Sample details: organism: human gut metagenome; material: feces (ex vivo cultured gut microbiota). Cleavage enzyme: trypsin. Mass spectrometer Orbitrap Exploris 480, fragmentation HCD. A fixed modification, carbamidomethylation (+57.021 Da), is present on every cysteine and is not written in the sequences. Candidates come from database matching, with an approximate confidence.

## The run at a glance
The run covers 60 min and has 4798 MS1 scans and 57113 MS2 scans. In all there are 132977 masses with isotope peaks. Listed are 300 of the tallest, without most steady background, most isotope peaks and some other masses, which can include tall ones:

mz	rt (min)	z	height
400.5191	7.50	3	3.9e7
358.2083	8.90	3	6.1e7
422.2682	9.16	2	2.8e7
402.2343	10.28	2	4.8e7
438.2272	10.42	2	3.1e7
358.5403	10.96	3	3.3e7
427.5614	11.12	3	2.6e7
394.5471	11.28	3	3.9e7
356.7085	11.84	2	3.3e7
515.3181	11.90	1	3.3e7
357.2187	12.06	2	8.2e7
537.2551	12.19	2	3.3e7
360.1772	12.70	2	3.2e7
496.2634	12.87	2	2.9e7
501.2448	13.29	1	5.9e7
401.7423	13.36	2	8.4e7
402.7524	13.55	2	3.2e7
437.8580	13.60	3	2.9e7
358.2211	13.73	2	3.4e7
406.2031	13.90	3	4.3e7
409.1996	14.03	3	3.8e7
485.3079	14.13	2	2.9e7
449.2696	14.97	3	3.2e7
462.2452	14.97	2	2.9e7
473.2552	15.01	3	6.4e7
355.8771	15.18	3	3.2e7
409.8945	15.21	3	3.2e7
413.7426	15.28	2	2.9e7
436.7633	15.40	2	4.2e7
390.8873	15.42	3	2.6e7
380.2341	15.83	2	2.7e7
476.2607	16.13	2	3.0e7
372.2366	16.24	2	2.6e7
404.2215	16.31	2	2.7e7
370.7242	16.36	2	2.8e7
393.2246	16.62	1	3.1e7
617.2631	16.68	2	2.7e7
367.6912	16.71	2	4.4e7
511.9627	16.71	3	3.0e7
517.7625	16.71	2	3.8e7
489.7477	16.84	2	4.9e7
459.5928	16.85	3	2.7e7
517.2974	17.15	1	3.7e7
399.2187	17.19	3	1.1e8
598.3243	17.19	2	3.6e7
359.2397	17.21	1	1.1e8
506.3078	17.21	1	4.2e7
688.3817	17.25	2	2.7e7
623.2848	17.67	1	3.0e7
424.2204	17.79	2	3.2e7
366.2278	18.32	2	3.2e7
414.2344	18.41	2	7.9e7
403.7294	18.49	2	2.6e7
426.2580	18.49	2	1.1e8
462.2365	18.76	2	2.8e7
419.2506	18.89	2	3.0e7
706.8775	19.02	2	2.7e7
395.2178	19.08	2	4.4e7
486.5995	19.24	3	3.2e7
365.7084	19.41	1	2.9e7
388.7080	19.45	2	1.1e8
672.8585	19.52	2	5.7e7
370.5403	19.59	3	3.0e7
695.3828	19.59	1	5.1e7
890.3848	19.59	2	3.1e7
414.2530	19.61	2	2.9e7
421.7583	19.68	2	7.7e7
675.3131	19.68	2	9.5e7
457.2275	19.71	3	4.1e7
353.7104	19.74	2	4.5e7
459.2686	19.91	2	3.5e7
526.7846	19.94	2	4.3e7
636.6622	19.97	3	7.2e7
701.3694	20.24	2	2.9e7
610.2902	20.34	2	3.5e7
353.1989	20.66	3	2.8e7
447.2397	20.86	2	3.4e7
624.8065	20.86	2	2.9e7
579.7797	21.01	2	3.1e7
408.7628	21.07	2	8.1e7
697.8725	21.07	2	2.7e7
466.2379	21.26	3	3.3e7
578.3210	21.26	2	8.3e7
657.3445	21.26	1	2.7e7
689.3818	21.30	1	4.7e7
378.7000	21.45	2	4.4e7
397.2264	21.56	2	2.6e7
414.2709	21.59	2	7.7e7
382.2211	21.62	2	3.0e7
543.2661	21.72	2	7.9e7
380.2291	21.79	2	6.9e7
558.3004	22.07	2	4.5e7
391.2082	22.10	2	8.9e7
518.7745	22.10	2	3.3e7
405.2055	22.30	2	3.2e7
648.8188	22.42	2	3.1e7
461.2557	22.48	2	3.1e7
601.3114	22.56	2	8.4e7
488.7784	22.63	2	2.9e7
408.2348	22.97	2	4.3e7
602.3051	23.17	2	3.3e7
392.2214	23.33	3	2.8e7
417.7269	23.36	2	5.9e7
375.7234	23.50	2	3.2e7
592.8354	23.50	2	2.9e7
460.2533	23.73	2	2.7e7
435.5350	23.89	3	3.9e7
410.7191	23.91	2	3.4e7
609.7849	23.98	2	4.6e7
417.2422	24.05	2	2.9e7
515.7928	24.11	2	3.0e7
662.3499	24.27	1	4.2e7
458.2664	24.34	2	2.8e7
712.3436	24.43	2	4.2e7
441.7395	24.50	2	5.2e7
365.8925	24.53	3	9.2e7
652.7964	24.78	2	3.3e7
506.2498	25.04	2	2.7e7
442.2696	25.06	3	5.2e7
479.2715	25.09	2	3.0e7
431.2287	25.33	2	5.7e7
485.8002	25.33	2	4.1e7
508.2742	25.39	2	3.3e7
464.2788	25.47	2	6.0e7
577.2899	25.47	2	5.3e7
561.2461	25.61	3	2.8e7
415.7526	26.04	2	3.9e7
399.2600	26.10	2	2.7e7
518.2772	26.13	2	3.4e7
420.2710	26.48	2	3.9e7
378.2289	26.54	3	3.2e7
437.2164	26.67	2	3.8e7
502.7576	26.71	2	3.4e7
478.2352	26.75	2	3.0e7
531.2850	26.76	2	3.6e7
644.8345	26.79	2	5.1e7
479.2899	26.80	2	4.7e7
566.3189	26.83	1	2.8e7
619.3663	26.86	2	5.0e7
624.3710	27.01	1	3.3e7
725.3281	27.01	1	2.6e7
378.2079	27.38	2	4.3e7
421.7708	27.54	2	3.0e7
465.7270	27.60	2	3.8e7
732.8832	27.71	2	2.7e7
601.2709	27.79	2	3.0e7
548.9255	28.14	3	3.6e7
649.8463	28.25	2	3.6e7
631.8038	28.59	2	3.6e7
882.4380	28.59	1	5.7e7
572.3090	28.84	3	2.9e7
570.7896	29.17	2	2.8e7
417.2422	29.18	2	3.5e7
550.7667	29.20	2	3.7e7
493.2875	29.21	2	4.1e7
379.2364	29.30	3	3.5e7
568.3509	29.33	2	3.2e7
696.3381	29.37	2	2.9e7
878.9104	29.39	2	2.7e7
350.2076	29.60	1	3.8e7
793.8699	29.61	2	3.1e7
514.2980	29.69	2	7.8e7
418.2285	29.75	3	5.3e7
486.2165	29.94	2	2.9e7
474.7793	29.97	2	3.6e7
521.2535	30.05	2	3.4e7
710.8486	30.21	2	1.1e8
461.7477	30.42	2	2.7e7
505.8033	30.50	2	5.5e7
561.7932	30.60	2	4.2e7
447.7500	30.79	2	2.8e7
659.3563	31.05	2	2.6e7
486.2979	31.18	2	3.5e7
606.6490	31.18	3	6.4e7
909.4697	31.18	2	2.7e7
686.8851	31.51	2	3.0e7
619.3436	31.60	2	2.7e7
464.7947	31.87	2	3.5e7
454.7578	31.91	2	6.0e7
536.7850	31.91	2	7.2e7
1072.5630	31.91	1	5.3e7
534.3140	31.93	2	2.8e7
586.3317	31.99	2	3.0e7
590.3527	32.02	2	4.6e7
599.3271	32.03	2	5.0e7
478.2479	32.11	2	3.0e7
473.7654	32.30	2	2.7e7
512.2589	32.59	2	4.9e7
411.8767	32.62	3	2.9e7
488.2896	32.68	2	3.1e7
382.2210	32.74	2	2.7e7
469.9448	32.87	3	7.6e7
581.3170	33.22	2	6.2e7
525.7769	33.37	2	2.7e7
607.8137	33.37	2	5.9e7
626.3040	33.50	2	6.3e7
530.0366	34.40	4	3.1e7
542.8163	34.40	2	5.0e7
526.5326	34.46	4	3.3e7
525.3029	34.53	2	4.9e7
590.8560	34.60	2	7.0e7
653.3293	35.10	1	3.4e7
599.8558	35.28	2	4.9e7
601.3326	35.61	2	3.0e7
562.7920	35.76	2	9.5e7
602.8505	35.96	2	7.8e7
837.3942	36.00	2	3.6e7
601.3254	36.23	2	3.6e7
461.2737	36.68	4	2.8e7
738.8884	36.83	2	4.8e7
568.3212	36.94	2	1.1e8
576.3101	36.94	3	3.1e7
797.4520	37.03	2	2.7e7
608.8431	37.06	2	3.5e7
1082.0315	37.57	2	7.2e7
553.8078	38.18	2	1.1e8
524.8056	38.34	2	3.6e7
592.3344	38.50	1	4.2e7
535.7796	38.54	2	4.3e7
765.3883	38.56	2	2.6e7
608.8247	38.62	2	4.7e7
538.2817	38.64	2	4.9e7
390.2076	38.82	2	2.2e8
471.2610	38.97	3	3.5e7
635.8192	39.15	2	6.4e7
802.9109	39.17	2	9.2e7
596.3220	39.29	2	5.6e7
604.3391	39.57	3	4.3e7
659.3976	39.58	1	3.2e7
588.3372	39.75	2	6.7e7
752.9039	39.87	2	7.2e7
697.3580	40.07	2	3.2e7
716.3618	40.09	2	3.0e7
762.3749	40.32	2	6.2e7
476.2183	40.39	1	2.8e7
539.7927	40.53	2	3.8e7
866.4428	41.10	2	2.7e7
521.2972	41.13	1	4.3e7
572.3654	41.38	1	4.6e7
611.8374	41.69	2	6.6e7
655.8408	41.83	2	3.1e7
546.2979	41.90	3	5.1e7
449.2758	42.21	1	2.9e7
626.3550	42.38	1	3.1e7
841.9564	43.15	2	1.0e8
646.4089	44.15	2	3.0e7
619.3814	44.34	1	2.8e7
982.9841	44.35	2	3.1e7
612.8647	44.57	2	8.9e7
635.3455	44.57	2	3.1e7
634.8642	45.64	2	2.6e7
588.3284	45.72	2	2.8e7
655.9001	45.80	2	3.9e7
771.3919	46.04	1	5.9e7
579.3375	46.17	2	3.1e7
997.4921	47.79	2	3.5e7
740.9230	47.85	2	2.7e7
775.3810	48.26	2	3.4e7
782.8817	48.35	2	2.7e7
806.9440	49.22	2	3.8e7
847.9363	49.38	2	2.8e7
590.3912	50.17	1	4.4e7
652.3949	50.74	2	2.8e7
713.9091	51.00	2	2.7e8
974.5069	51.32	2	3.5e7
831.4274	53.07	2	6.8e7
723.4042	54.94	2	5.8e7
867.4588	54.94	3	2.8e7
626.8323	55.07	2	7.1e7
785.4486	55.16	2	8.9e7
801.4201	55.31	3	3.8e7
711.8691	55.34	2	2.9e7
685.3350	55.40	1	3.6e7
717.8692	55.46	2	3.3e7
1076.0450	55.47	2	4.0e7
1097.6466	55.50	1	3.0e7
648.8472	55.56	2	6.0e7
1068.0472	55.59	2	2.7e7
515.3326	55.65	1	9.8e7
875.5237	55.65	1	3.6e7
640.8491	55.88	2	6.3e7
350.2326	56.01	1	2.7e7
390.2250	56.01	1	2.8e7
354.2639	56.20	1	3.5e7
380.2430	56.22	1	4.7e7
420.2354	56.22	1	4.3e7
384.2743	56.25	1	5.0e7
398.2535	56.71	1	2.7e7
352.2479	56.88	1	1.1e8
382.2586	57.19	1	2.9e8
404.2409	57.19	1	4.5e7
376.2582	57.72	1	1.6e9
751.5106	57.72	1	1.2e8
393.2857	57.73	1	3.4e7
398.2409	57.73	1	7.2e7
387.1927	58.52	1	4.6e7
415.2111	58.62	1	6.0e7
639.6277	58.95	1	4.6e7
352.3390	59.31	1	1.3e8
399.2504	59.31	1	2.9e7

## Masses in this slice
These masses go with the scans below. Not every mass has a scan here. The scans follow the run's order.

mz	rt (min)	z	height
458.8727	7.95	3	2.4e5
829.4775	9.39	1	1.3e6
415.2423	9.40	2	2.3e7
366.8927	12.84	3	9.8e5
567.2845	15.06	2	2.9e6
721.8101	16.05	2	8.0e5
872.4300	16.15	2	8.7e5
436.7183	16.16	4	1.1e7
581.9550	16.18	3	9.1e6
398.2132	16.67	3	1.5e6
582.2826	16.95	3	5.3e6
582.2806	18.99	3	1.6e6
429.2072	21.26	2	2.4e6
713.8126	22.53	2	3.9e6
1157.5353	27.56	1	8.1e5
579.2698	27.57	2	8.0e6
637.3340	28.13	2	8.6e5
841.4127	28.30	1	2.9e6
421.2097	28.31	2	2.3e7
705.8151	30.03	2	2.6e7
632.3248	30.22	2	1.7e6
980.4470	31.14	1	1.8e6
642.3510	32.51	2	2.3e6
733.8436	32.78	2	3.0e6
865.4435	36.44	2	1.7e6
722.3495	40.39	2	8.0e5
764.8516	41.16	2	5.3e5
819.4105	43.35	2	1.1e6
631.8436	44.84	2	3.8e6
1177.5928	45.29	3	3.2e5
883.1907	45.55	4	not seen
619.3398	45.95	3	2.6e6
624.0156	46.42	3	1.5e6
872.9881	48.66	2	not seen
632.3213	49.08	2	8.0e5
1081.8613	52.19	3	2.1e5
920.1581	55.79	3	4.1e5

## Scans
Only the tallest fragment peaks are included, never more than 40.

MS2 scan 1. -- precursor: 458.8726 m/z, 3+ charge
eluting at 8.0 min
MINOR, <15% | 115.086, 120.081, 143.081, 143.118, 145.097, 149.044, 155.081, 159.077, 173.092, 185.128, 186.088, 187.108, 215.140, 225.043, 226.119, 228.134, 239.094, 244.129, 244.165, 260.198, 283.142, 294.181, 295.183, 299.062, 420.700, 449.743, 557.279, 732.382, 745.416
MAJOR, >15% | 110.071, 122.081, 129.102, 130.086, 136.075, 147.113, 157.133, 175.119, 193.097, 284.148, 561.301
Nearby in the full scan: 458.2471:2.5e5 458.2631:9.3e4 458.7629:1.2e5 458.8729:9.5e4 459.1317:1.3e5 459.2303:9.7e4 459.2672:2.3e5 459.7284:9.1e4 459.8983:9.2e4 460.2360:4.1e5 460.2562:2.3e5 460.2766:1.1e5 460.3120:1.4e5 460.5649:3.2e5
Labelled peaks:
mz,ion
175.119,y1
557.279,y5
420.700,y8^2
193.097,a2
283.142,QGP internal
110.071,immonium H
136.075,immonium Y
Likeliest peptide: GYEGQGPEHSSAR - 0.90

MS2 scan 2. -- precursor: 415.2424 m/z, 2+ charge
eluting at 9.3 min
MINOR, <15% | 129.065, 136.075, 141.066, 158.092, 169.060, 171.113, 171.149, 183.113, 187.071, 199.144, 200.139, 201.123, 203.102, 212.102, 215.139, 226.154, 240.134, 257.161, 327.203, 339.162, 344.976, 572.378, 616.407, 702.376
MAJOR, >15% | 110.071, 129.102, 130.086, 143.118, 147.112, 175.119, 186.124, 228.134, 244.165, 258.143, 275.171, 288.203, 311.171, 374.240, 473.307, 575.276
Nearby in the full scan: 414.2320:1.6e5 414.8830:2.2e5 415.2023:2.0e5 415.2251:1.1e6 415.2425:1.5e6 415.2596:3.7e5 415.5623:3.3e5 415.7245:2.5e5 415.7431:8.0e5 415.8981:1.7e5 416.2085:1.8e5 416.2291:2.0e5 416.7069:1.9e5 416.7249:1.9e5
Labelled peaks:
mz,ion
147.112,y1
275.171,y2
374.240,y3
473.307,y4
572.378,y5
187.071,b2
129.102,y1-18
130.086,y1-17
257.161,y2-18
258.143,y2-17
169.060,b2-18
339.162,b4-18
228.134,GAV internal
327.203,VVQ internal
Likeliest peptide: EGAVVVQK - 0.99

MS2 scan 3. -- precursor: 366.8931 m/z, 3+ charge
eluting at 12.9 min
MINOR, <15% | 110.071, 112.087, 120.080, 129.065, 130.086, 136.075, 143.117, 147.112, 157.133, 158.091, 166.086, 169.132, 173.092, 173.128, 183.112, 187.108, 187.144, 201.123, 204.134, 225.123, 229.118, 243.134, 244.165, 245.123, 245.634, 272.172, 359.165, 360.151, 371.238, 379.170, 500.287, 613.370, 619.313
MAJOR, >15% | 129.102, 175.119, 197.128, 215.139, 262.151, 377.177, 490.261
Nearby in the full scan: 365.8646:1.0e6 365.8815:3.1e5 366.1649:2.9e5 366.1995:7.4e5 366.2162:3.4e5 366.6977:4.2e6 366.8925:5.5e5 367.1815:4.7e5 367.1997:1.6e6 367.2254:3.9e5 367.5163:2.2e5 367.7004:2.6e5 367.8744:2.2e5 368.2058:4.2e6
Labelled peaks:
mz,ion
175.119,y1
272.172,y2
371.238,y3
500.287,y4
613.370,y5
158.091,y1-17
183.112,b2-17
112.087,immonium R-17
Likeliest peptide: KAASKLEVPR - 0.90

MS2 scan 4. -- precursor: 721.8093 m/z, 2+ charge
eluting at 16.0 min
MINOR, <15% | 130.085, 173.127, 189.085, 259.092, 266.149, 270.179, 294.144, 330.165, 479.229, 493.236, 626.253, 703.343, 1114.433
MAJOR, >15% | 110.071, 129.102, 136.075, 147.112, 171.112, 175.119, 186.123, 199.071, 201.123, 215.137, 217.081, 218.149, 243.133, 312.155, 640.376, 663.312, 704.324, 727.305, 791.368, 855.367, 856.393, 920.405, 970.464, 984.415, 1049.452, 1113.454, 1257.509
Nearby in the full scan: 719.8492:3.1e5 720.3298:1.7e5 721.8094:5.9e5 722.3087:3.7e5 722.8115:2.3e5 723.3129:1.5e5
Labelled peaks:
mz,ion
147.112,y1
218.149,y2
479.229,y4
626.253,y5
727.305,y6
855.367,y7
984.415,y8
1113.454,y9
217.081,b2
330.165,b3
129.102,y1-18
130.085,y1-17
201.123,y2-17
663.312,y6-64
791.368,y7-64
1049.452,y9-64
199.071,b2-18
312.155,b3-18
189.085,a2
Likeliest peptide: ESLEEQTM[Oxidation]NM[Oxidation]AK - 0.99

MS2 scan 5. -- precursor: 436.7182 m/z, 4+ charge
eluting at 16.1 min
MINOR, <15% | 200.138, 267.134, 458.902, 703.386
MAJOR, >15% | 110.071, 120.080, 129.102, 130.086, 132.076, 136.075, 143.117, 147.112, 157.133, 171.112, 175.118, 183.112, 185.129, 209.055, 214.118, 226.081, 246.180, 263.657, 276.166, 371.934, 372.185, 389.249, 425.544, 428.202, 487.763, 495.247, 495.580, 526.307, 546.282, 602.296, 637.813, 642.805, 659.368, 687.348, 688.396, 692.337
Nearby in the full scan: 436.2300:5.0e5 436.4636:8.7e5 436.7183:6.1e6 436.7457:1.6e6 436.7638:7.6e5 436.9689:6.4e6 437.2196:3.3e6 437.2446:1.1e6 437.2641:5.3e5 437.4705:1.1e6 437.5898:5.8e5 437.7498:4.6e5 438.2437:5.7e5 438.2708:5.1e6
Labelled peaks:
mz,ion
175.118,y1
276.166,y2
389.249,y3
526.307,y4
263.657,y4^2
487.763,y7^2
602.296,y9^2
637.813,y10^2
425.544,y10^3
687.348,y11^2
226.081,b2-17
143.117,VA-28 internal
171.112,VA internal
110.071,immonium H
136.075,immonium Y
Likeliest peptide: NQQVANDRYEHLTR - 0.99

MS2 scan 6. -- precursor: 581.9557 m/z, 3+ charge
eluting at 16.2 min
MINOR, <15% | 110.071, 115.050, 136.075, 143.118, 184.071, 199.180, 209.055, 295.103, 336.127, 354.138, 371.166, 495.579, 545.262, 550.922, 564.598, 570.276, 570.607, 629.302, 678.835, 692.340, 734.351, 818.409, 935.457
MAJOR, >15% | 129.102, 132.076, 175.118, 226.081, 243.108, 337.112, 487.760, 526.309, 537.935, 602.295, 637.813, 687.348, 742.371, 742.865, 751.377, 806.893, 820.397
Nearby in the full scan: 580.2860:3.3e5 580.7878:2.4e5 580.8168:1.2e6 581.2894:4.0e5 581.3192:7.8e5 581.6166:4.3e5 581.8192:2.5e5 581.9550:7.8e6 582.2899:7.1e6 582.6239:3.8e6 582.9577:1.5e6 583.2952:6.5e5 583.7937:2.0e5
The same neutral mass as scan 5, in a different charge state and at about the same time. The peaks in common include scan 5's y1, y4, y7^2, y9^2, y10^2 and y11^2.
Labelled peaks:
mz,ion
175.118,y1
526.309,y4
818.409,y6
487.760,y7^2
602.295,y9^2
637.813,y10^2
687.348,y11^2
751.377,y12^2
243.108,b2
371.166,b3
629.302,y10-17^2
678.835,y11-17^2
742.371,y12-18^2
742.865,y12-17^2
806.893,y13-17^2
226.081,b2-17
354.138,b3-17
110.071,immonium H
136.075,immonium Y
Likeliest peptide: NQQVANDRYEHLTR - 0.99

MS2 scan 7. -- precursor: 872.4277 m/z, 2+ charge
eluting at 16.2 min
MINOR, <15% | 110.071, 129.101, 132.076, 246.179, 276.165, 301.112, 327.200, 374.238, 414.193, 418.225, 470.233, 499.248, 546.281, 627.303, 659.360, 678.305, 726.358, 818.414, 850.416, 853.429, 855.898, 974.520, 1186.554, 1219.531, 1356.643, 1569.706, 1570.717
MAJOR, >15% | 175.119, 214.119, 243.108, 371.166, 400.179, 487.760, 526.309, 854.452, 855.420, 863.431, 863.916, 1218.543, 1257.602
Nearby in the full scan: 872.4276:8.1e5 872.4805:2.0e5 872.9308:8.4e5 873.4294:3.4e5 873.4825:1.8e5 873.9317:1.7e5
Same neutral mass as scan 5, in a different charge state and at about the same time. Shared peaks include scan 5's y1, y2, y4 and y7^2.
Labelled peaks:
mz,ion
175.119,y1
276.165,y2
526.309,y4
818.414,y6
974.520,y7
487.760,y7^2
243.108,b2
371.166,b3
470.233,b4
1218.543,b10
678.305,b11^2
1186.554,y9-17
1257.602,y10-17
863.431,precursor-18^2
863.916,precursor-17^2
301.112,AND internal
400.179,VAND internal
110.071,immonium H
Likeliest peptide: NQQVANDRYEHLTR - 0.99

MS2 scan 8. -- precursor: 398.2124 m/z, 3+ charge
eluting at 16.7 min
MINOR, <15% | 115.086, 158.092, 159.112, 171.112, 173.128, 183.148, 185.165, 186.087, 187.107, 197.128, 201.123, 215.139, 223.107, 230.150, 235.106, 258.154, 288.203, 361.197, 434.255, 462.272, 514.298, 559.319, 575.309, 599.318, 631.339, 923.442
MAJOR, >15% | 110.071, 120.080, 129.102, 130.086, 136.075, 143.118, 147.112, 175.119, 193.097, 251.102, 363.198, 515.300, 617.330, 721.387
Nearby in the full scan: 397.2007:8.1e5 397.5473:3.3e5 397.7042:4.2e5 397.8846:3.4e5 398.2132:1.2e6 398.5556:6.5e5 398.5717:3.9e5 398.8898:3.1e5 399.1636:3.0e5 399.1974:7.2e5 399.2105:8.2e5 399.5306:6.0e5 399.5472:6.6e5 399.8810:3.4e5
Labelled peaks:
mz,ion
147.112,y1
721.387,y6
361.197,y6^2
923.442,y8
171.112,b2
129.102,y1-18
130.086,y1-17
143.118,a2
136.075,immonium Y
Likeliest peptide: GIVSDPDKAYK - 0.90

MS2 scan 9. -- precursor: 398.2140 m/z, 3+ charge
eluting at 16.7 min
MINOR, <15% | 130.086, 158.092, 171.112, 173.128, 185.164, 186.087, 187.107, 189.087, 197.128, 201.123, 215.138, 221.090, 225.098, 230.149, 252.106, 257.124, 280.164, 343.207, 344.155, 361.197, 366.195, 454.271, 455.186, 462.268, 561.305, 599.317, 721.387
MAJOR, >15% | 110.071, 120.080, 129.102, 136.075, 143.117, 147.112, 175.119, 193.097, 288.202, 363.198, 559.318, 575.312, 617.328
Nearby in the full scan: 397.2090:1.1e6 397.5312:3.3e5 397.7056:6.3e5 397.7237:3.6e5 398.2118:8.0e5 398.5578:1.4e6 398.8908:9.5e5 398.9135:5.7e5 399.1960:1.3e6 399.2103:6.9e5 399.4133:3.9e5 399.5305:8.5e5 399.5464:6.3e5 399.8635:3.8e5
The same precursor as scan 8 and at about the same time. Shared peaks include scan 8's b2, y1, y6 and y6^2.
Labelled peaks:
mz,ion
147.112,y1
721.387,y6
361.197,y6^2
171.112,b2
129.102,y1-18
130.086,y1-17
143.117,a2
136.075,immonium Y
Likeliest peptide: GIVSDPDKAYK - 0.90

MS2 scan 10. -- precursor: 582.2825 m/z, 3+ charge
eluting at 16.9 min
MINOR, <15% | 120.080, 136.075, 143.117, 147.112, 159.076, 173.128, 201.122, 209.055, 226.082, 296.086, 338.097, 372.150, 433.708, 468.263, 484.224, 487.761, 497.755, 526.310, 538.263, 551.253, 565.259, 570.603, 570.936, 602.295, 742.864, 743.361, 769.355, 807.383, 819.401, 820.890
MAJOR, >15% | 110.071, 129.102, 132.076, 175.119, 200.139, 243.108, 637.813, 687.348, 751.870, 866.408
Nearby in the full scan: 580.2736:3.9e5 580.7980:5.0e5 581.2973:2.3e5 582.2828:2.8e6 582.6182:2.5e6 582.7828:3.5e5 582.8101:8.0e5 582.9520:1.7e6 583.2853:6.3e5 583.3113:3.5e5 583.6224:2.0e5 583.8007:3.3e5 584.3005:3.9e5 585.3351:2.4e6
Labelled peaks:
mz,ion
175.119,y1
526.310,y4
487.761,y7^2
602.295,y9^2
637.813,y10^2
687.348,y11^2
751.870,y12^2
243.108,b2
372.150,b3
742.864,y12-18^2
743.361,y12-17^2
807.383,y13-17^2
226.082,b2-17
110.071,immonium H
136.075,immonium Y
Likeliest peptide: NQEVANDRYEHLTR - 0.85 / something else - 0.15

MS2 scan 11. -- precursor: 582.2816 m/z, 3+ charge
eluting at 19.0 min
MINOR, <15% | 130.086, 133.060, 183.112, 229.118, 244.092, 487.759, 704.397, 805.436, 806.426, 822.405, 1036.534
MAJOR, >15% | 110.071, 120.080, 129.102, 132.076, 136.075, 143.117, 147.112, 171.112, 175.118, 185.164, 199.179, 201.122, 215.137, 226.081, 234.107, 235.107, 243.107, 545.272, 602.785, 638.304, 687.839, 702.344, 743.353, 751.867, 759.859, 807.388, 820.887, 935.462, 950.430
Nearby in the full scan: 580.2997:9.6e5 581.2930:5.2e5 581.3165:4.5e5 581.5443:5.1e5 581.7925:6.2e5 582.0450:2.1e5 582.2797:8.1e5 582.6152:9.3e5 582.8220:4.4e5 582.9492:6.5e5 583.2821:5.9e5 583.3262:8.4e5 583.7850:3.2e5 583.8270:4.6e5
Against scan 6, the neutral mass is about 0.98 Da heavier. The peaks in common include that scan's b2, y1 and y7^2. Shifted by that mass, divided by the ion's charge: scan 6's y9^2 to 602.785, y10^2 to 638.304, y11^2 to 687.839, y12^2 to 751.867.
Labelled peaks:
mz,ion
175.118,y1
487.759,y7^2
545.272,y8^2
602.785,y9^2
638.304,y10^2
687.839,y11^2
751.867,y12^2
243.107,b2
743.353,y12-17^2
807.388,y13-17^2
226.081,b2-17
110.071,immonium H
136.075,immonium Y
Likeliest peptide: NQQVAN[Deamidated]DRYEHLTR - 0.99

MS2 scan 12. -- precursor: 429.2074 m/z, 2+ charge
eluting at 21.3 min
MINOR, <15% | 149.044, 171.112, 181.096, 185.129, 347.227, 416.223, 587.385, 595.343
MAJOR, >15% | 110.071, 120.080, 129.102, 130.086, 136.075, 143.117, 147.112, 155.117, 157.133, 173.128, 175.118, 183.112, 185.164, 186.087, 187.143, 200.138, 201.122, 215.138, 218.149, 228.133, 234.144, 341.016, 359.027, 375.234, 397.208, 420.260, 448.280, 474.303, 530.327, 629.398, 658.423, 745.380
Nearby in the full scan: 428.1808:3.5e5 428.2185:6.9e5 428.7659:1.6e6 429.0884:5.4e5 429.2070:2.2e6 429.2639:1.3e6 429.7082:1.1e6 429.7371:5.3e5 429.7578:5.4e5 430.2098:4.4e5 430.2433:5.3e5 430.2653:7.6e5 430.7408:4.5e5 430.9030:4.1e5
Labelled peaks:
mz,ion
147.112,y1
234.144,y2
347.227,y3
448.280,y4
595.343,y5
129.102,y1-18
130.086,y1-17
397.208,precursor-64^2
120.080,immonium F
Likeliest peptide: M[Oxidation]DFTLSK - 0.99

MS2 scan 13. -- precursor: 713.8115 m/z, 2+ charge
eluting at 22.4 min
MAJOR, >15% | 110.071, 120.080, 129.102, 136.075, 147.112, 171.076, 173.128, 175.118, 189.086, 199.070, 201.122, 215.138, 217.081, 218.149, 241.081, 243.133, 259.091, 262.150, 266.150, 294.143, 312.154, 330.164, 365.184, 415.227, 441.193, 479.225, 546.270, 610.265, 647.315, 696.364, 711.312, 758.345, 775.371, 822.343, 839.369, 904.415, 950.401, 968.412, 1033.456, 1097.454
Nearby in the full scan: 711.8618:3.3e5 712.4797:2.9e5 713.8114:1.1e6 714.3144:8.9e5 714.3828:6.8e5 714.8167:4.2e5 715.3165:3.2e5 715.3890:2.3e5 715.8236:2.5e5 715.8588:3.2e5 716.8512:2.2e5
Against scan 4, the neutral mass is about 16.00 Da lighter. The peaks in common include that scan's b2, b3, y1, y2 and y4. Moved by the same mass: that scan's y5 to 610.265, y6 to 711.312, y7 to 839.369, y8 to 968.412, y9 to 1097.454.
Labelled peaks:
mz,ion
147.112,y1
218.149,y2
365.184,y3
479.225,y4
610.265,y5
711.312,y6
839.369,y7
968.412,y8
1097.454,y9
217.081,b2
330.164,b3
129.102,y1-18
201.122,y2-17
415.227,y4-64
546.270,y5-64
647.315,y6-64
775.371,y7-64
822.343,y7-17
904.415,y8-64
950.401,y8-18
1033.456,y9-64
199.070,b2-18
312.154,b3-18
441.193,b4-18
189.086,a2
215.138,LE-28 internal
241.081,EE-18 internal
243.133,LE internal
259.091,EE internal
Likeliest peptide: ESLEEQTMNM[Oxidation]AK - 0.99

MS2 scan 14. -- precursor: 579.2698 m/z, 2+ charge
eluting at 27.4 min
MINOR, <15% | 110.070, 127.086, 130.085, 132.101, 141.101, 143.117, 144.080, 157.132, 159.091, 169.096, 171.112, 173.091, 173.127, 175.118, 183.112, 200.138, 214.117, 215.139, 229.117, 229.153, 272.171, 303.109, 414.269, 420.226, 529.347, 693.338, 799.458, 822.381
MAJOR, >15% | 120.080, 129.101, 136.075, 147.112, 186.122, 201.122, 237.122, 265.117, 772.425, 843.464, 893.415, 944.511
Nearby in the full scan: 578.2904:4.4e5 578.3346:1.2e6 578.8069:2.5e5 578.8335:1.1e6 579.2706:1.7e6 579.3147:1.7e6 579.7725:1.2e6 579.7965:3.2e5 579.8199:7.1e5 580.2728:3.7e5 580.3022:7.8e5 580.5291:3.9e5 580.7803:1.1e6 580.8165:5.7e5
Labelled peaks:
mz,ion
147.112,y1
420.226,y4
693.338,y6
822.381,y7
893.415,y8
265.117,b2
129.101,y1-18
130.085,y1-17
237.122,a2
303.109,CAA internal
136.075,immonium Y
Likeliest peptide: TYAEICAAMK - 0.99

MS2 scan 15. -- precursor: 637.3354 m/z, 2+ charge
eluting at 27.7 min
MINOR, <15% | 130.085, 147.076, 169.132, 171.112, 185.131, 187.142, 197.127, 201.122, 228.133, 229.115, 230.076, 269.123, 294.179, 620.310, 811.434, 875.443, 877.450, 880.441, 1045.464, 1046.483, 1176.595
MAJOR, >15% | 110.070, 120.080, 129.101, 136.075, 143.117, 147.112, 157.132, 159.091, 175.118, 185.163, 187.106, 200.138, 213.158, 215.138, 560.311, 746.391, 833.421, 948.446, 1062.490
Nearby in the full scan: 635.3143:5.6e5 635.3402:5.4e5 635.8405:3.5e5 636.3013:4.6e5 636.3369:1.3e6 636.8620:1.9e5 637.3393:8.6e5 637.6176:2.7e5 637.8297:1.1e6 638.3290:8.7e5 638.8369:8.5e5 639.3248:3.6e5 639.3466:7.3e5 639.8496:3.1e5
Labelled peaks:
mz,ion
175.118,y1
875.443,y7
1176.595,y10
Likeliest peptide: PSTITEEEVLR - 0.50 / something else - 0.50

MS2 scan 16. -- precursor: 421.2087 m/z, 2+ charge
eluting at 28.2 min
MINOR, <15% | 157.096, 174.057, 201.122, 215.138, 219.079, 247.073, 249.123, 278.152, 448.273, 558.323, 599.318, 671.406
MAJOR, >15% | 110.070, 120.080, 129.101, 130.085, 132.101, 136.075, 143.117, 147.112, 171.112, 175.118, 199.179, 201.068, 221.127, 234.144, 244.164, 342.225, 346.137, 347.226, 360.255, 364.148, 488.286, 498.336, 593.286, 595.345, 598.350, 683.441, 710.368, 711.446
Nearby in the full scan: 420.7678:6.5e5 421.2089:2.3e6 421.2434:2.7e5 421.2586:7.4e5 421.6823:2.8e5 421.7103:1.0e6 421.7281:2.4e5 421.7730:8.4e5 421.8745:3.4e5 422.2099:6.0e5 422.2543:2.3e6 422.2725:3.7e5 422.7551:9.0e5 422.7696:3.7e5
Relative to scan 12, this peptide measures about 16.00 Da lighter. Recurring here: that scan's y1, y2, y3, y4 and y5.
Labelled peaks:
mz,ion
147.112,y1
234.144,y2
347.226,y3
448.273,y4
595.345,y5
710.368,y6
247.073,b2
129.101,y1-18
130.085,y1-17
219.079,a2
346.137,DFT-18 internal
364.148,DFT internal
120.080,immonium F
Likeliest peptide: MDFTLSK - 0.99

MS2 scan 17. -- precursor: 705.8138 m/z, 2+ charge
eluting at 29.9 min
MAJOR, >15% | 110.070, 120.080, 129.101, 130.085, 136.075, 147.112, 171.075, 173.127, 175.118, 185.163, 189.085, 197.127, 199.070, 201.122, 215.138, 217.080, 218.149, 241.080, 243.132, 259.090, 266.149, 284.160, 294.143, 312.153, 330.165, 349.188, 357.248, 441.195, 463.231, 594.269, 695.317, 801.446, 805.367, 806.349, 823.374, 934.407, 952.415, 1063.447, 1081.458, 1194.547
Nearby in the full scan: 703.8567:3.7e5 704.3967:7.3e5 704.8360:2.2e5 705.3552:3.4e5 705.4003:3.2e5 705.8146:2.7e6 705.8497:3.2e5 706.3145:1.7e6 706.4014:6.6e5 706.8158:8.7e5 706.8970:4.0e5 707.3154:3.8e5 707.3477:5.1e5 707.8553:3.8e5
Compared with scan 13, this peptide measures about 16.00 Da lighter. Shared peaks include that scan's b2, b3, y1 and y2. Moved by the same mass: that scan's y3 to 349.188, y4 to 463.231, y5 to 594.269, y6 to 695.317, y7 to 823.374.
Labelled peaks:
mz,ion
147.112,y1
218.149,y2
349.188,y3
463.231,y4
594.269,y5
695.317,y6
823.374,y7
952.415,y8
1081.458,y9
1194.547,y10
217.080,b2
330.165,b3
129.101,y1-18
130.085,y1-17
201.122,y2-17
805.367,y7-18
806.349,y7-17
934.407,y8-18
1063.447,y9-18
199.070,b2-18
312.153,b3-18
441.195,b4-18
189.085,a2
215.138,LE-28 internal
241.080,EE-18 internal
243.132,LE internal
259.090,EE internal
Likeliest peptide: ESLEEQTMNMAK - 0.99

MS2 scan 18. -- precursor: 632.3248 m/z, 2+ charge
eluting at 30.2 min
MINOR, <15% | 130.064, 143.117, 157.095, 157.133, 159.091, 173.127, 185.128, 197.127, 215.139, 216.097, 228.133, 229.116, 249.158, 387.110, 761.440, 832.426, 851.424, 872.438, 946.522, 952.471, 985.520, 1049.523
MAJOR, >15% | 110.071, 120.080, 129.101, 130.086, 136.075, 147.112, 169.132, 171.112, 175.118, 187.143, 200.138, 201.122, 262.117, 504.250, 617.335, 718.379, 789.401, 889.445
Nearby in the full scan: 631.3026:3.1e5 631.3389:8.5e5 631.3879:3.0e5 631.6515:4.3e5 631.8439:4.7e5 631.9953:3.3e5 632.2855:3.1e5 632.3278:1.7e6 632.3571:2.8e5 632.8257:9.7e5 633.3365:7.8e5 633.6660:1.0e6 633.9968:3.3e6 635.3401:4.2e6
Labelled peaks:
mz,ion
175.118,y1
504.250,y6
617.335,y7
718.379,y8
832.426,y9
889.445,y10
262.117,b3
216.097,GGT internal
228.133,IGG internal
120.080,immonium F
Likeliest peptide: GGFLGNTIGGGTGR - 0.99

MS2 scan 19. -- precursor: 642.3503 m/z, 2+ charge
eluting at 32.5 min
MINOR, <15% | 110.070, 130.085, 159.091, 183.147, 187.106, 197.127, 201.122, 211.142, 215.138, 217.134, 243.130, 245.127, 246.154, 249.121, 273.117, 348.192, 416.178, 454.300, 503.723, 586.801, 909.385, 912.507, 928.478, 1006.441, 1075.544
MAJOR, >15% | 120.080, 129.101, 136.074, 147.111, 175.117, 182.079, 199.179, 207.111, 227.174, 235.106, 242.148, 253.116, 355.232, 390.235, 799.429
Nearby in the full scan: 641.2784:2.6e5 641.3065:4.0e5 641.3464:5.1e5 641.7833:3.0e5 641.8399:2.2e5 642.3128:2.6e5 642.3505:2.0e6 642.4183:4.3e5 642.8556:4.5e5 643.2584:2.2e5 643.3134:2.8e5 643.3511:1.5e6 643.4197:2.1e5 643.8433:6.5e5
Labelled peaks:
mz,ion
175.117,y1
246.154,y2
799.429,y7
912.507,y8
273.117,b3
Likeliest peptide: SGQVLEVLPDAR - 0.70 / something else - 0.30

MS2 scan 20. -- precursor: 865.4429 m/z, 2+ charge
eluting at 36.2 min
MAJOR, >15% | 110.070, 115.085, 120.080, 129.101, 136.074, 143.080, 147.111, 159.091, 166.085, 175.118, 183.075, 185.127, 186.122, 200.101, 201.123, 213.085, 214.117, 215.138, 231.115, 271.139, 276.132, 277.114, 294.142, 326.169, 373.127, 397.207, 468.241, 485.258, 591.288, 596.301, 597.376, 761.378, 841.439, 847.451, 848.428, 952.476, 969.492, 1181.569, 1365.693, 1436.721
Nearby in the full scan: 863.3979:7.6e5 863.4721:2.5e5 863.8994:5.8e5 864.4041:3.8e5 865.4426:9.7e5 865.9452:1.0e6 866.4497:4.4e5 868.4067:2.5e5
Labelled peaks:
mz,ion
166.085,y1
294.142,y2
761.378,y7
841.439,b8
969.492,b9
1181.569,b11
591.288,b11^2
1365.693,b13
1436.721,b14
276.132,y2-18
277.114,y2-17
129.101,a2
115.085,AA-28 internal
143.080,AA internal
185.127,LA internal
186.122,GK internal
200.101,AQ internal
213.085,PD internal
214.117,VN internal
271.139,AAQ internal
326.169,PDL internal
397.207,PDLA internal
468.241,PDLAA internal
596.301,PDLAAQ internal
120.080,immonium F
Likeliest peptide: VGKVNVDEQPDLAAQF - 0.90

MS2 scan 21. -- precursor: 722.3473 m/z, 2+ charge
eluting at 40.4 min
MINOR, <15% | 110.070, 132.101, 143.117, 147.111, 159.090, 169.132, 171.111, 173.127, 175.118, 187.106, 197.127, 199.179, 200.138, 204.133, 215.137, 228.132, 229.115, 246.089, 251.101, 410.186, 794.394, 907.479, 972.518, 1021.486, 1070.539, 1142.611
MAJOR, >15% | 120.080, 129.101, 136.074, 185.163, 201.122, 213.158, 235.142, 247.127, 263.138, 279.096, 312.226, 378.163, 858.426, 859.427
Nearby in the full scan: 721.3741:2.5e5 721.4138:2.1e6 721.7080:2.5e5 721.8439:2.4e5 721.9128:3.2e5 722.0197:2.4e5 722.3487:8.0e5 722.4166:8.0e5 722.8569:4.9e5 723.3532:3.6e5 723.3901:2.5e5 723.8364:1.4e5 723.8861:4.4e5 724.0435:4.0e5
Labelled peaks:
mz,ion
147.111,y1
204.133,y2
794.394,y7
907.479,y8
1070.539,y9
246.089,b2
129.101,y1-18
187.106,y2-17
120.080,immonium F
136.074,immonium Y
Likeliest peptide: MNQYLNFSLEGK - 0.99

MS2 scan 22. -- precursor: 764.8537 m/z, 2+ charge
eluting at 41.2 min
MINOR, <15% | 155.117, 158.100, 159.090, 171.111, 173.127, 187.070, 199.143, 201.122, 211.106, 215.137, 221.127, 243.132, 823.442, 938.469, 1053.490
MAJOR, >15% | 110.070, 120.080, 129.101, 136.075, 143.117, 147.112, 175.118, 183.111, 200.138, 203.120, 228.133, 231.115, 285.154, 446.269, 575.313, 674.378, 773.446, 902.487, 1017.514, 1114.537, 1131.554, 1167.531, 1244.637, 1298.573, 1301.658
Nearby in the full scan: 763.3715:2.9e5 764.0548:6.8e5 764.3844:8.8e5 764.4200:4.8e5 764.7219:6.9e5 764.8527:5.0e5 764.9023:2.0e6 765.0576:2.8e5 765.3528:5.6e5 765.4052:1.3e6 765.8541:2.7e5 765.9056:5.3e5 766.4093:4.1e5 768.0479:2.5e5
Labelled peaks:
mz,ion
175.118,y1
823.442,y6
938.469,y7
1053.490,y8
1167.531,y9
1298.573,y10
231.115,b2
203.120,a2
136.075,immonium Y
159.090,immonium W
Likeliest peptide: MVMNDDTWYVVR - 0.99

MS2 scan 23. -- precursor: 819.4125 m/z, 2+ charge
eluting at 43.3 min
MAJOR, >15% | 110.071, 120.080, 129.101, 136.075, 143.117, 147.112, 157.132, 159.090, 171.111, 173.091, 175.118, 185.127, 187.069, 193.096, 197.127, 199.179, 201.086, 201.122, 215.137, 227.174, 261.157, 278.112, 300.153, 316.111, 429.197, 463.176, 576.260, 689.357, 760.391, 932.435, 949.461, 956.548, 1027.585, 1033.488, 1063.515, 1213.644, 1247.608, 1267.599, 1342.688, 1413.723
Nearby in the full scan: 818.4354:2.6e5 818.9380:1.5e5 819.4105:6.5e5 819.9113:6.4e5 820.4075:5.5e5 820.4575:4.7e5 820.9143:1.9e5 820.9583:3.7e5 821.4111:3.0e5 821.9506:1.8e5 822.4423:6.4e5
Labelled peaks: none
Likeliest peptide: none found

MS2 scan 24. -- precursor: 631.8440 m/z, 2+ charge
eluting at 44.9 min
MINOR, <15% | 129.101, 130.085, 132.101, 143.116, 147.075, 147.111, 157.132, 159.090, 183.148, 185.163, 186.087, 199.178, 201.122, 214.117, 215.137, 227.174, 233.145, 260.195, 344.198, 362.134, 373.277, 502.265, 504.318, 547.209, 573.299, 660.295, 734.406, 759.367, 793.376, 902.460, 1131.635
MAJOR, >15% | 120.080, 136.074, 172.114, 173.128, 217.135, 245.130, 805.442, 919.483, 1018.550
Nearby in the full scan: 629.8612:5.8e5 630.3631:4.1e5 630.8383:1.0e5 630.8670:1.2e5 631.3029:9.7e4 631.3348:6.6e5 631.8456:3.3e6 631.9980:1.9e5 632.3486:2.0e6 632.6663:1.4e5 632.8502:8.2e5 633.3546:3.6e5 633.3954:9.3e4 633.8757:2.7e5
Labelled peaks:
mz,ion
147.111,y1
260.195,y2
373.277,y3
504.318,y4
734.406,y6
805.442,y7
919.483,y8
1018.550,y9
1131.635,y10
245.130,b2
344.198,b3
759.367,b7
129.101,y1-18
130.085,y1-17
902.460,y8-17
217.135,a2
186.087,NA internal
199.178,LI-28 internal
214.117,VN internal
227.174,LI internal
362.134,TEM internal
Likeliest peptide: MLVNATEMLIK - 0.50 / MLVNATEMLLK - 0.50

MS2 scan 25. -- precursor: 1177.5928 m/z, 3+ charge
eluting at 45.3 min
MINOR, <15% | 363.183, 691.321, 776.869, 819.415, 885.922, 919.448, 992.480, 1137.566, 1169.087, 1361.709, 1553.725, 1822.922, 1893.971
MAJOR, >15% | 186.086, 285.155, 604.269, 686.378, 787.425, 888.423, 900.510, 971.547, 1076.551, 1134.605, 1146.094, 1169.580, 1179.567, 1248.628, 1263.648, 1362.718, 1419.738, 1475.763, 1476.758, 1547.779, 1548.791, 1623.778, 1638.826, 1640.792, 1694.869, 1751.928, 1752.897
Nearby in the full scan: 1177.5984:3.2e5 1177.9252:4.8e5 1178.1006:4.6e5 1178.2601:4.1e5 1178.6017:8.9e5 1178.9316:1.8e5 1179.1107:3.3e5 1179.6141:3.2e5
Labelled peaks:
mz,ion
686.378,y6
787.425,y7
900.510,y8
971.547,y9
1134.605,y10
1263.648,y11
1362.718,y12
1419.738,y13
1476.758,y14
1694.869,y16
1179.567,b12
186.086,AGG internal
285.155,AGGV internal
Likeliest peptide: SNVPGGVSTKDHDTGVSPVFAGGVEYAITPEIATR isolated at M+2 - 0.70 / SN[Deamidated]VPGGVSTKDHDTGVSPVFAGGVEYAITPEIATR isolated at M+1 - 0.15

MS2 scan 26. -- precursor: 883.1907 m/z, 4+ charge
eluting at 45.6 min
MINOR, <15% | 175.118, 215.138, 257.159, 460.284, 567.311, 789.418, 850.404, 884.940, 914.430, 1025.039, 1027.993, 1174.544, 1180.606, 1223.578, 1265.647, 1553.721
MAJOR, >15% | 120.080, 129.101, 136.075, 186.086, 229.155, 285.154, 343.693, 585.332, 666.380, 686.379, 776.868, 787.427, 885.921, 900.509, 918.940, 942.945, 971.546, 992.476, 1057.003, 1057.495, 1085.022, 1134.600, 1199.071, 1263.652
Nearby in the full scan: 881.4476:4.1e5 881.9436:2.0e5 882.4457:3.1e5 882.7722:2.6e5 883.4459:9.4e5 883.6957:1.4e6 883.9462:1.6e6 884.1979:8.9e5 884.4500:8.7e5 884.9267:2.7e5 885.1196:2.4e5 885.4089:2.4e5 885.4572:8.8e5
Labelled peaks:
mz,ion
175.118,y1
460.284,y4
686.379,y6
343.693,y6^2
787.427,y7
900.509,y8
971.546,y9
1134.600,y10
1263.652,y11
776.868,b16^2
186.086,AGG internal
215.138,IT internal
285.154,AGGV internal
120.080,immonium F
136.075,immonium Y
Likeliest peptide: SN[Deamidated]VPGGVSTKDHDTGVSPVFAGGVEYAITPEIATR - 0.90

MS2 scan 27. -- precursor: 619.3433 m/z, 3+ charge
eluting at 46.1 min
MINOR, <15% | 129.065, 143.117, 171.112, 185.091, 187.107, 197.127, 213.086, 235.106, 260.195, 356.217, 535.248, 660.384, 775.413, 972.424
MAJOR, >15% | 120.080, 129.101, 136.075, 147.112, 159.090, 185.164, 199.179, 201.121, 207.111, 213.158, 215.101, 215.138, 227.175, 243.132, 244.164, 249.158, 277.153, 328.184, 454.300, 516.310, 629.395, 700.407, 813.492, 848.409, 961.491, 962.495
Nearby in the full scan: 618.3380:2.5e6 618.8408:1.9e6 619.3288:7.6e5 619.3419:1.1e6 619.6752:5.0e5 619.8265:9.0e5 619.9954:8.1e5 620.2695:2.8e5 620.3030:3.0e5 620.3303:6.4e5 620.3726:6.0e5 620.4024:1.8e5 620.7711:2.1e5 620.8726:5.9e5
Labelled peaks:
mz,ion
147.112,y1
244.164,y2
454.300,y4
848.409,b8
961.491,b9
129.101,y1-18
328.184,VDL internal
136.075,immonium Y
962.495,b9 13C
Likeliest peptide: KGDLYGVDLGGDVIPLPK - 0.90

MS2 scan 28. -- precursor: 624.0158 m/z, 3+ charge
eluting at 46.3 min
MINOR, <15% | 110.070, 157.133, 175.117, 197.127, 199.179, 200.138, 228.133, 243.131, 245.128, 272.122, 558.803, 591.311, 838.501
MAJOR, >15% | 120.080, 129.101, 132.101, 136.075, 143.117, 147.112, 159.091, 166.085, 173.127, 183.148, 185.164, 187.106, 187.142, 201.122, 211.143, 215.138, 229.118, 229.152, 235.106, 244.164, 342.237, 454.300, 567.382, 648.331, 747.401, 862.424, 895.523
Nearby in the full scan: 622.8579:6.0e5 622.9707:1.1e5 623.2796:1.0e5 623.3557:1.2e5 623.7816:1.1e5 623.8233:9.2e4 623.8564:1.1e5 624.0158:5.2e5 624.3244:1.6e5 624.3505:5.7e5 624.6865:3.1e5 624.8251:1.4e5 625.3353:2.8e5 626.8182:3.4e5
Labelled peaks: none
Likeliest peptide: none found

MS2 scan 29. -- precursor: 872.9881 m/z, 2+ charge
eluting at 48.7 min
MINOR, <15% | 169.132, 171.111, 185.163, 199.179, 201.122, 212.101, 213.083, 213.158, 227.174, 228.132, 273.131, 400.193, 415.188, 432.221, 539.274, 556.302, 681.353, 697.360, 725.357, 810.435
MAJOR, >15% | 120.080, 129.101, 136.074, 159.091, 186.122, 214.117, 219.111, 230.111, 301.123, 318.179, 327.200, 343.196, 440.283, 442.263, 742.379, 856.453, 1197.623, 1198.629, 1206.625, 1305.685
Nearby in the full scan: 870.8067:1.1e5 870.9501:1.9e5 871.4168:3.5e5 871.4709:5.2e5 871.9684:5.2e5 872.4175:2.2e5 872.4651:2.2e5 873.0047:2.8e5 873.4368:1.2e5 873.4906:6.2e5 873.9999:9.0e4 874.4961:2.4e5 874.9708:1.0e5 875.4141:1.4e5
Labelled peaks:
mz,ion
681.353,y6
1206.625,y11
1305.685,y12
214.117,b2
327.200,b3
440.283,b4
129.101,y1-18
186.122,a2
136.074,immonium Y
Likeliest peptide: NVLIVPSLEVGNISYK - 0.80 / something else - 0.20

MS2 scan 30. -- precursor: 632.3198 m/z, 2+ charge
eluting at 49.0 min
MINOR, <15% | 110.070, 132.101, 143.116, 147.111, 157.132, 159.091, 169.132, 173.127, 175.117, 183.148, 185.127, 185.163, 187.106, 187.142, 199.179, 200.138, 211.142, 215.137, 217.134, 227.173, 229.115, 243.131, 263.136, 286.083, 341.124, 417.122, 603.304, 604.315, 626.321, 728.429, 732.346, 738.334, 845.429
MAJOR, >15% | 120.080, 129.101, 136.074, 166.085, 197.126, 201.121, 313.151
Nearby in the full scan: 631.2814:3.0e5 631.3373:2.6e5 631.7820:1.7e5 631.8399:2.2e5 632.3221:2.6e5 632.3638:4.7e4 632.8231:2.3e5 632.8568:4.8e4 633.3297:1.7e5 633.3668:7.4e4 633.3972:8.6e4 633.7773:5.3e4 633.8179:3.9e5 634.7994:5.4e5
Labelled peaks:
mz,ion
166.085,y1
313.151,y2
626.321,b6
738.334,b7-17
120.080,immonium F
Likeliest peptide: VNNANIEPVFF - 0.60 / something else - 0.40

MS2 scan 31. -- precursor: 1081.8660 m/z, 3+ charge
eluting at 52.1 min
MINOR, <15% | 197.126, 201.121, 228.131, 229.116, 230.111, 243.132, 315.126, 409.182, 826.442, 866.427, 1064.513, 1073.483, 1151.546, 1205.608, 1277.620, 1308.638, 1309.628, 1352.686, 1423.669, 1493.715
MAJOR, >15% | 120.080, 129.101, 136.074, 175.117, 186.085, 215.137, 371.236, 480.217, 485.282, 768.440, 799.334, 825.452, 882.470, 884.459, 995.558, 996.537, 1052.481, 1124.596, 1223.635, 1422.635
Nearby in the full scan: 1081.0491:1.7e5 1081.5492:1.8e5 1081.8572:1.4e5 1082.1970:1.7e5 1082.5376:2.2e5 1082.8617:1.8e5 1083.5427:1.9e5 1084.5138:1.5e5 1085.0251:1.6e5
Labelled peaks:
mz,ion
175.117,y1
371.236,y3
485.282,y4
768.440,y7
825.452,y8
882.470,y9
995.558,y10
1124.596,y11
1352.686,y13
409.182,b3
480.217,b4
799.334,b7
186.085,NA internal
197.126,PV internal
201.121,ID-28 internal
215.137,EI-28 internal
228.131,IGG internal
229.116,ID internal
243.132,EI internal
315.126,EGQ internal
120.080,immonium F
Likeliest peptide: FFNAFGDPIDGGPEIEGQEVEIGGPSVNPVR - 0.90

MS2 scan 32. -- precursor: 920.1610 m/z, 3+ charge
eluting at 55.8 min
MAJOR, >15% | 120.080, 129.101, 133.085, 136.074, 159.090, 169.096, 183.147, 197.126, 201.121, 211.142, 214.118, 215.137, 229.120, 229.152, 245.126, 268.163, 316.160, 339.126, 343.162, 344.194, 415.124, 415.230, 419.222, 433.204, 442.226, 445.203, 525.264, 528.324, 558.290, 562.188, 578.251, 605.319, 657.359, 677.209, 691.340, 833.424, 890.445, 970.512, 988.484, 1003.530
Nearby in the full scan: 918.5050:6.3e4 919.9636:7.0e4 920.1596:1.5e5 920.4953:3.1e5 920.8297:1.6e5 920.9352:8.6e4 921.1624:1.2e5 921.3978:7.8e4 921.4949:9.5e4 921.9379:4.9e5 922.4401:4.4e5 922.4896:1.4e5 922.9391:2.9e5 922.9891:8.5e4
Labelled peaks:
mz,ion
419.222,y4
605.319,y6
833.424,y8
890.445,y9
1003.530,y10
229.120,b2
988.484,b9
129.101,y1-18
201.121,a2
316.160,PAF internal
445.203,PAFE internal
558.290,PAFEL internal
120.080,immonium F
Likeliest peptide: DLPTEFTLAPLPAFELIGDLSVNTGK - 0.90

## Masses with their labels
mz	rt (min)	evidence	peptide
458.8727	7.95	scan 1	GYEGQGPEHSSAR
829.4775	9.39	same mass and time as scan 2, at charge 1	EGAVVVQK
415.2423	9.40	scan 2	EGAVVVQK
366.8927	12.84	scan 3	KAASKLEVPR
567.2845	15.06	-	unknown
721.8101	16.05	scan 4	ESLEEQTM[Oxidation]NM[Oxidation]AK
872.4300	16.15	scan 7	NQQVANDRYEHLTR
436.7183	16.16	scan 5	NQQVANDRYEHLTR
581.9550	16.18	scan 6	NQQVANDRYEHLTR
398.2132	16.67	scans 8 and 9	GIVSDPDKAYK
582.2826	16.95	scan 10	NQEVANDRYEHLTR
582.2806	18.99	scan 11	NQQVAN[Deamidated]DRYEHLTR
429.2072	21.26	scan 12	M[Oxidation]DFTLSK
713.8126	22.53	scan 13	ESLEEQTMNM[Oxidation]AK
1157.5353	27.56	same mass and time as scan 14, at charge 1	TYAEICAAMK
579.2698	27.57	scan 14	TYAEICAAMK
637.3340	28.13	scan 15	PSTITEEEVLR (only a guess)
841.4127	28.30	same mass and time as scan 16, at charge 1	MDFTLSK
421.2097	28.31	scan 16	MDFTLSK
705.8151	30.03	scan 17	ESLEEQTMNMAK
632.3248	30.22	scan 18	GGFLGNTIGGGTGR
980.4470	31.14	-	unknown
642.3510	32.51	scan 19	SGQVLEVLPDAR (uncertain)
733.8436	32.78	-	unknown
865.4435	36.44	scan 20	VGKVNVDEQPDLAAQF
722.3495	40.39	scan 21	MNQYLNFSLEGK
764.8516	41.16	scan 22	MVMNDDTWYVVR
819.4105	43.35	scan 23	unknown
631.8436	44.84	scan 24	MLVNATEMLIK (I or L uncertain)
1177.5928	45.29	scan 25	SNVPGGVSTKDHDTGVSPVFAGGVEYAITPEIATR isolated at M+2 (uncertain)
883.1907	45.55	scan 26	SN[Deamidated]VPGGVSTKDHDTGVSPVFAGGVEYAITPEIATR
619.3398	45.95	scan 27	KGDLYGVDLGGDVIPLPK
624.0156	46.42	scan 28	unknown
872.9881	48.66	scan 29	NVLIVPSLEVGNISYK (uncertain)
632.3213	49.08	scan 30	VNNANIEPVFF (uncertain)
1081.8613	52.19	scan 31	FFNAFGDPIDGGPEIEGQEVEIGGPSVNPVR
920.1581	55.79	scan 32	DLPTEFTLAPLPAFELIGDLSVNTGK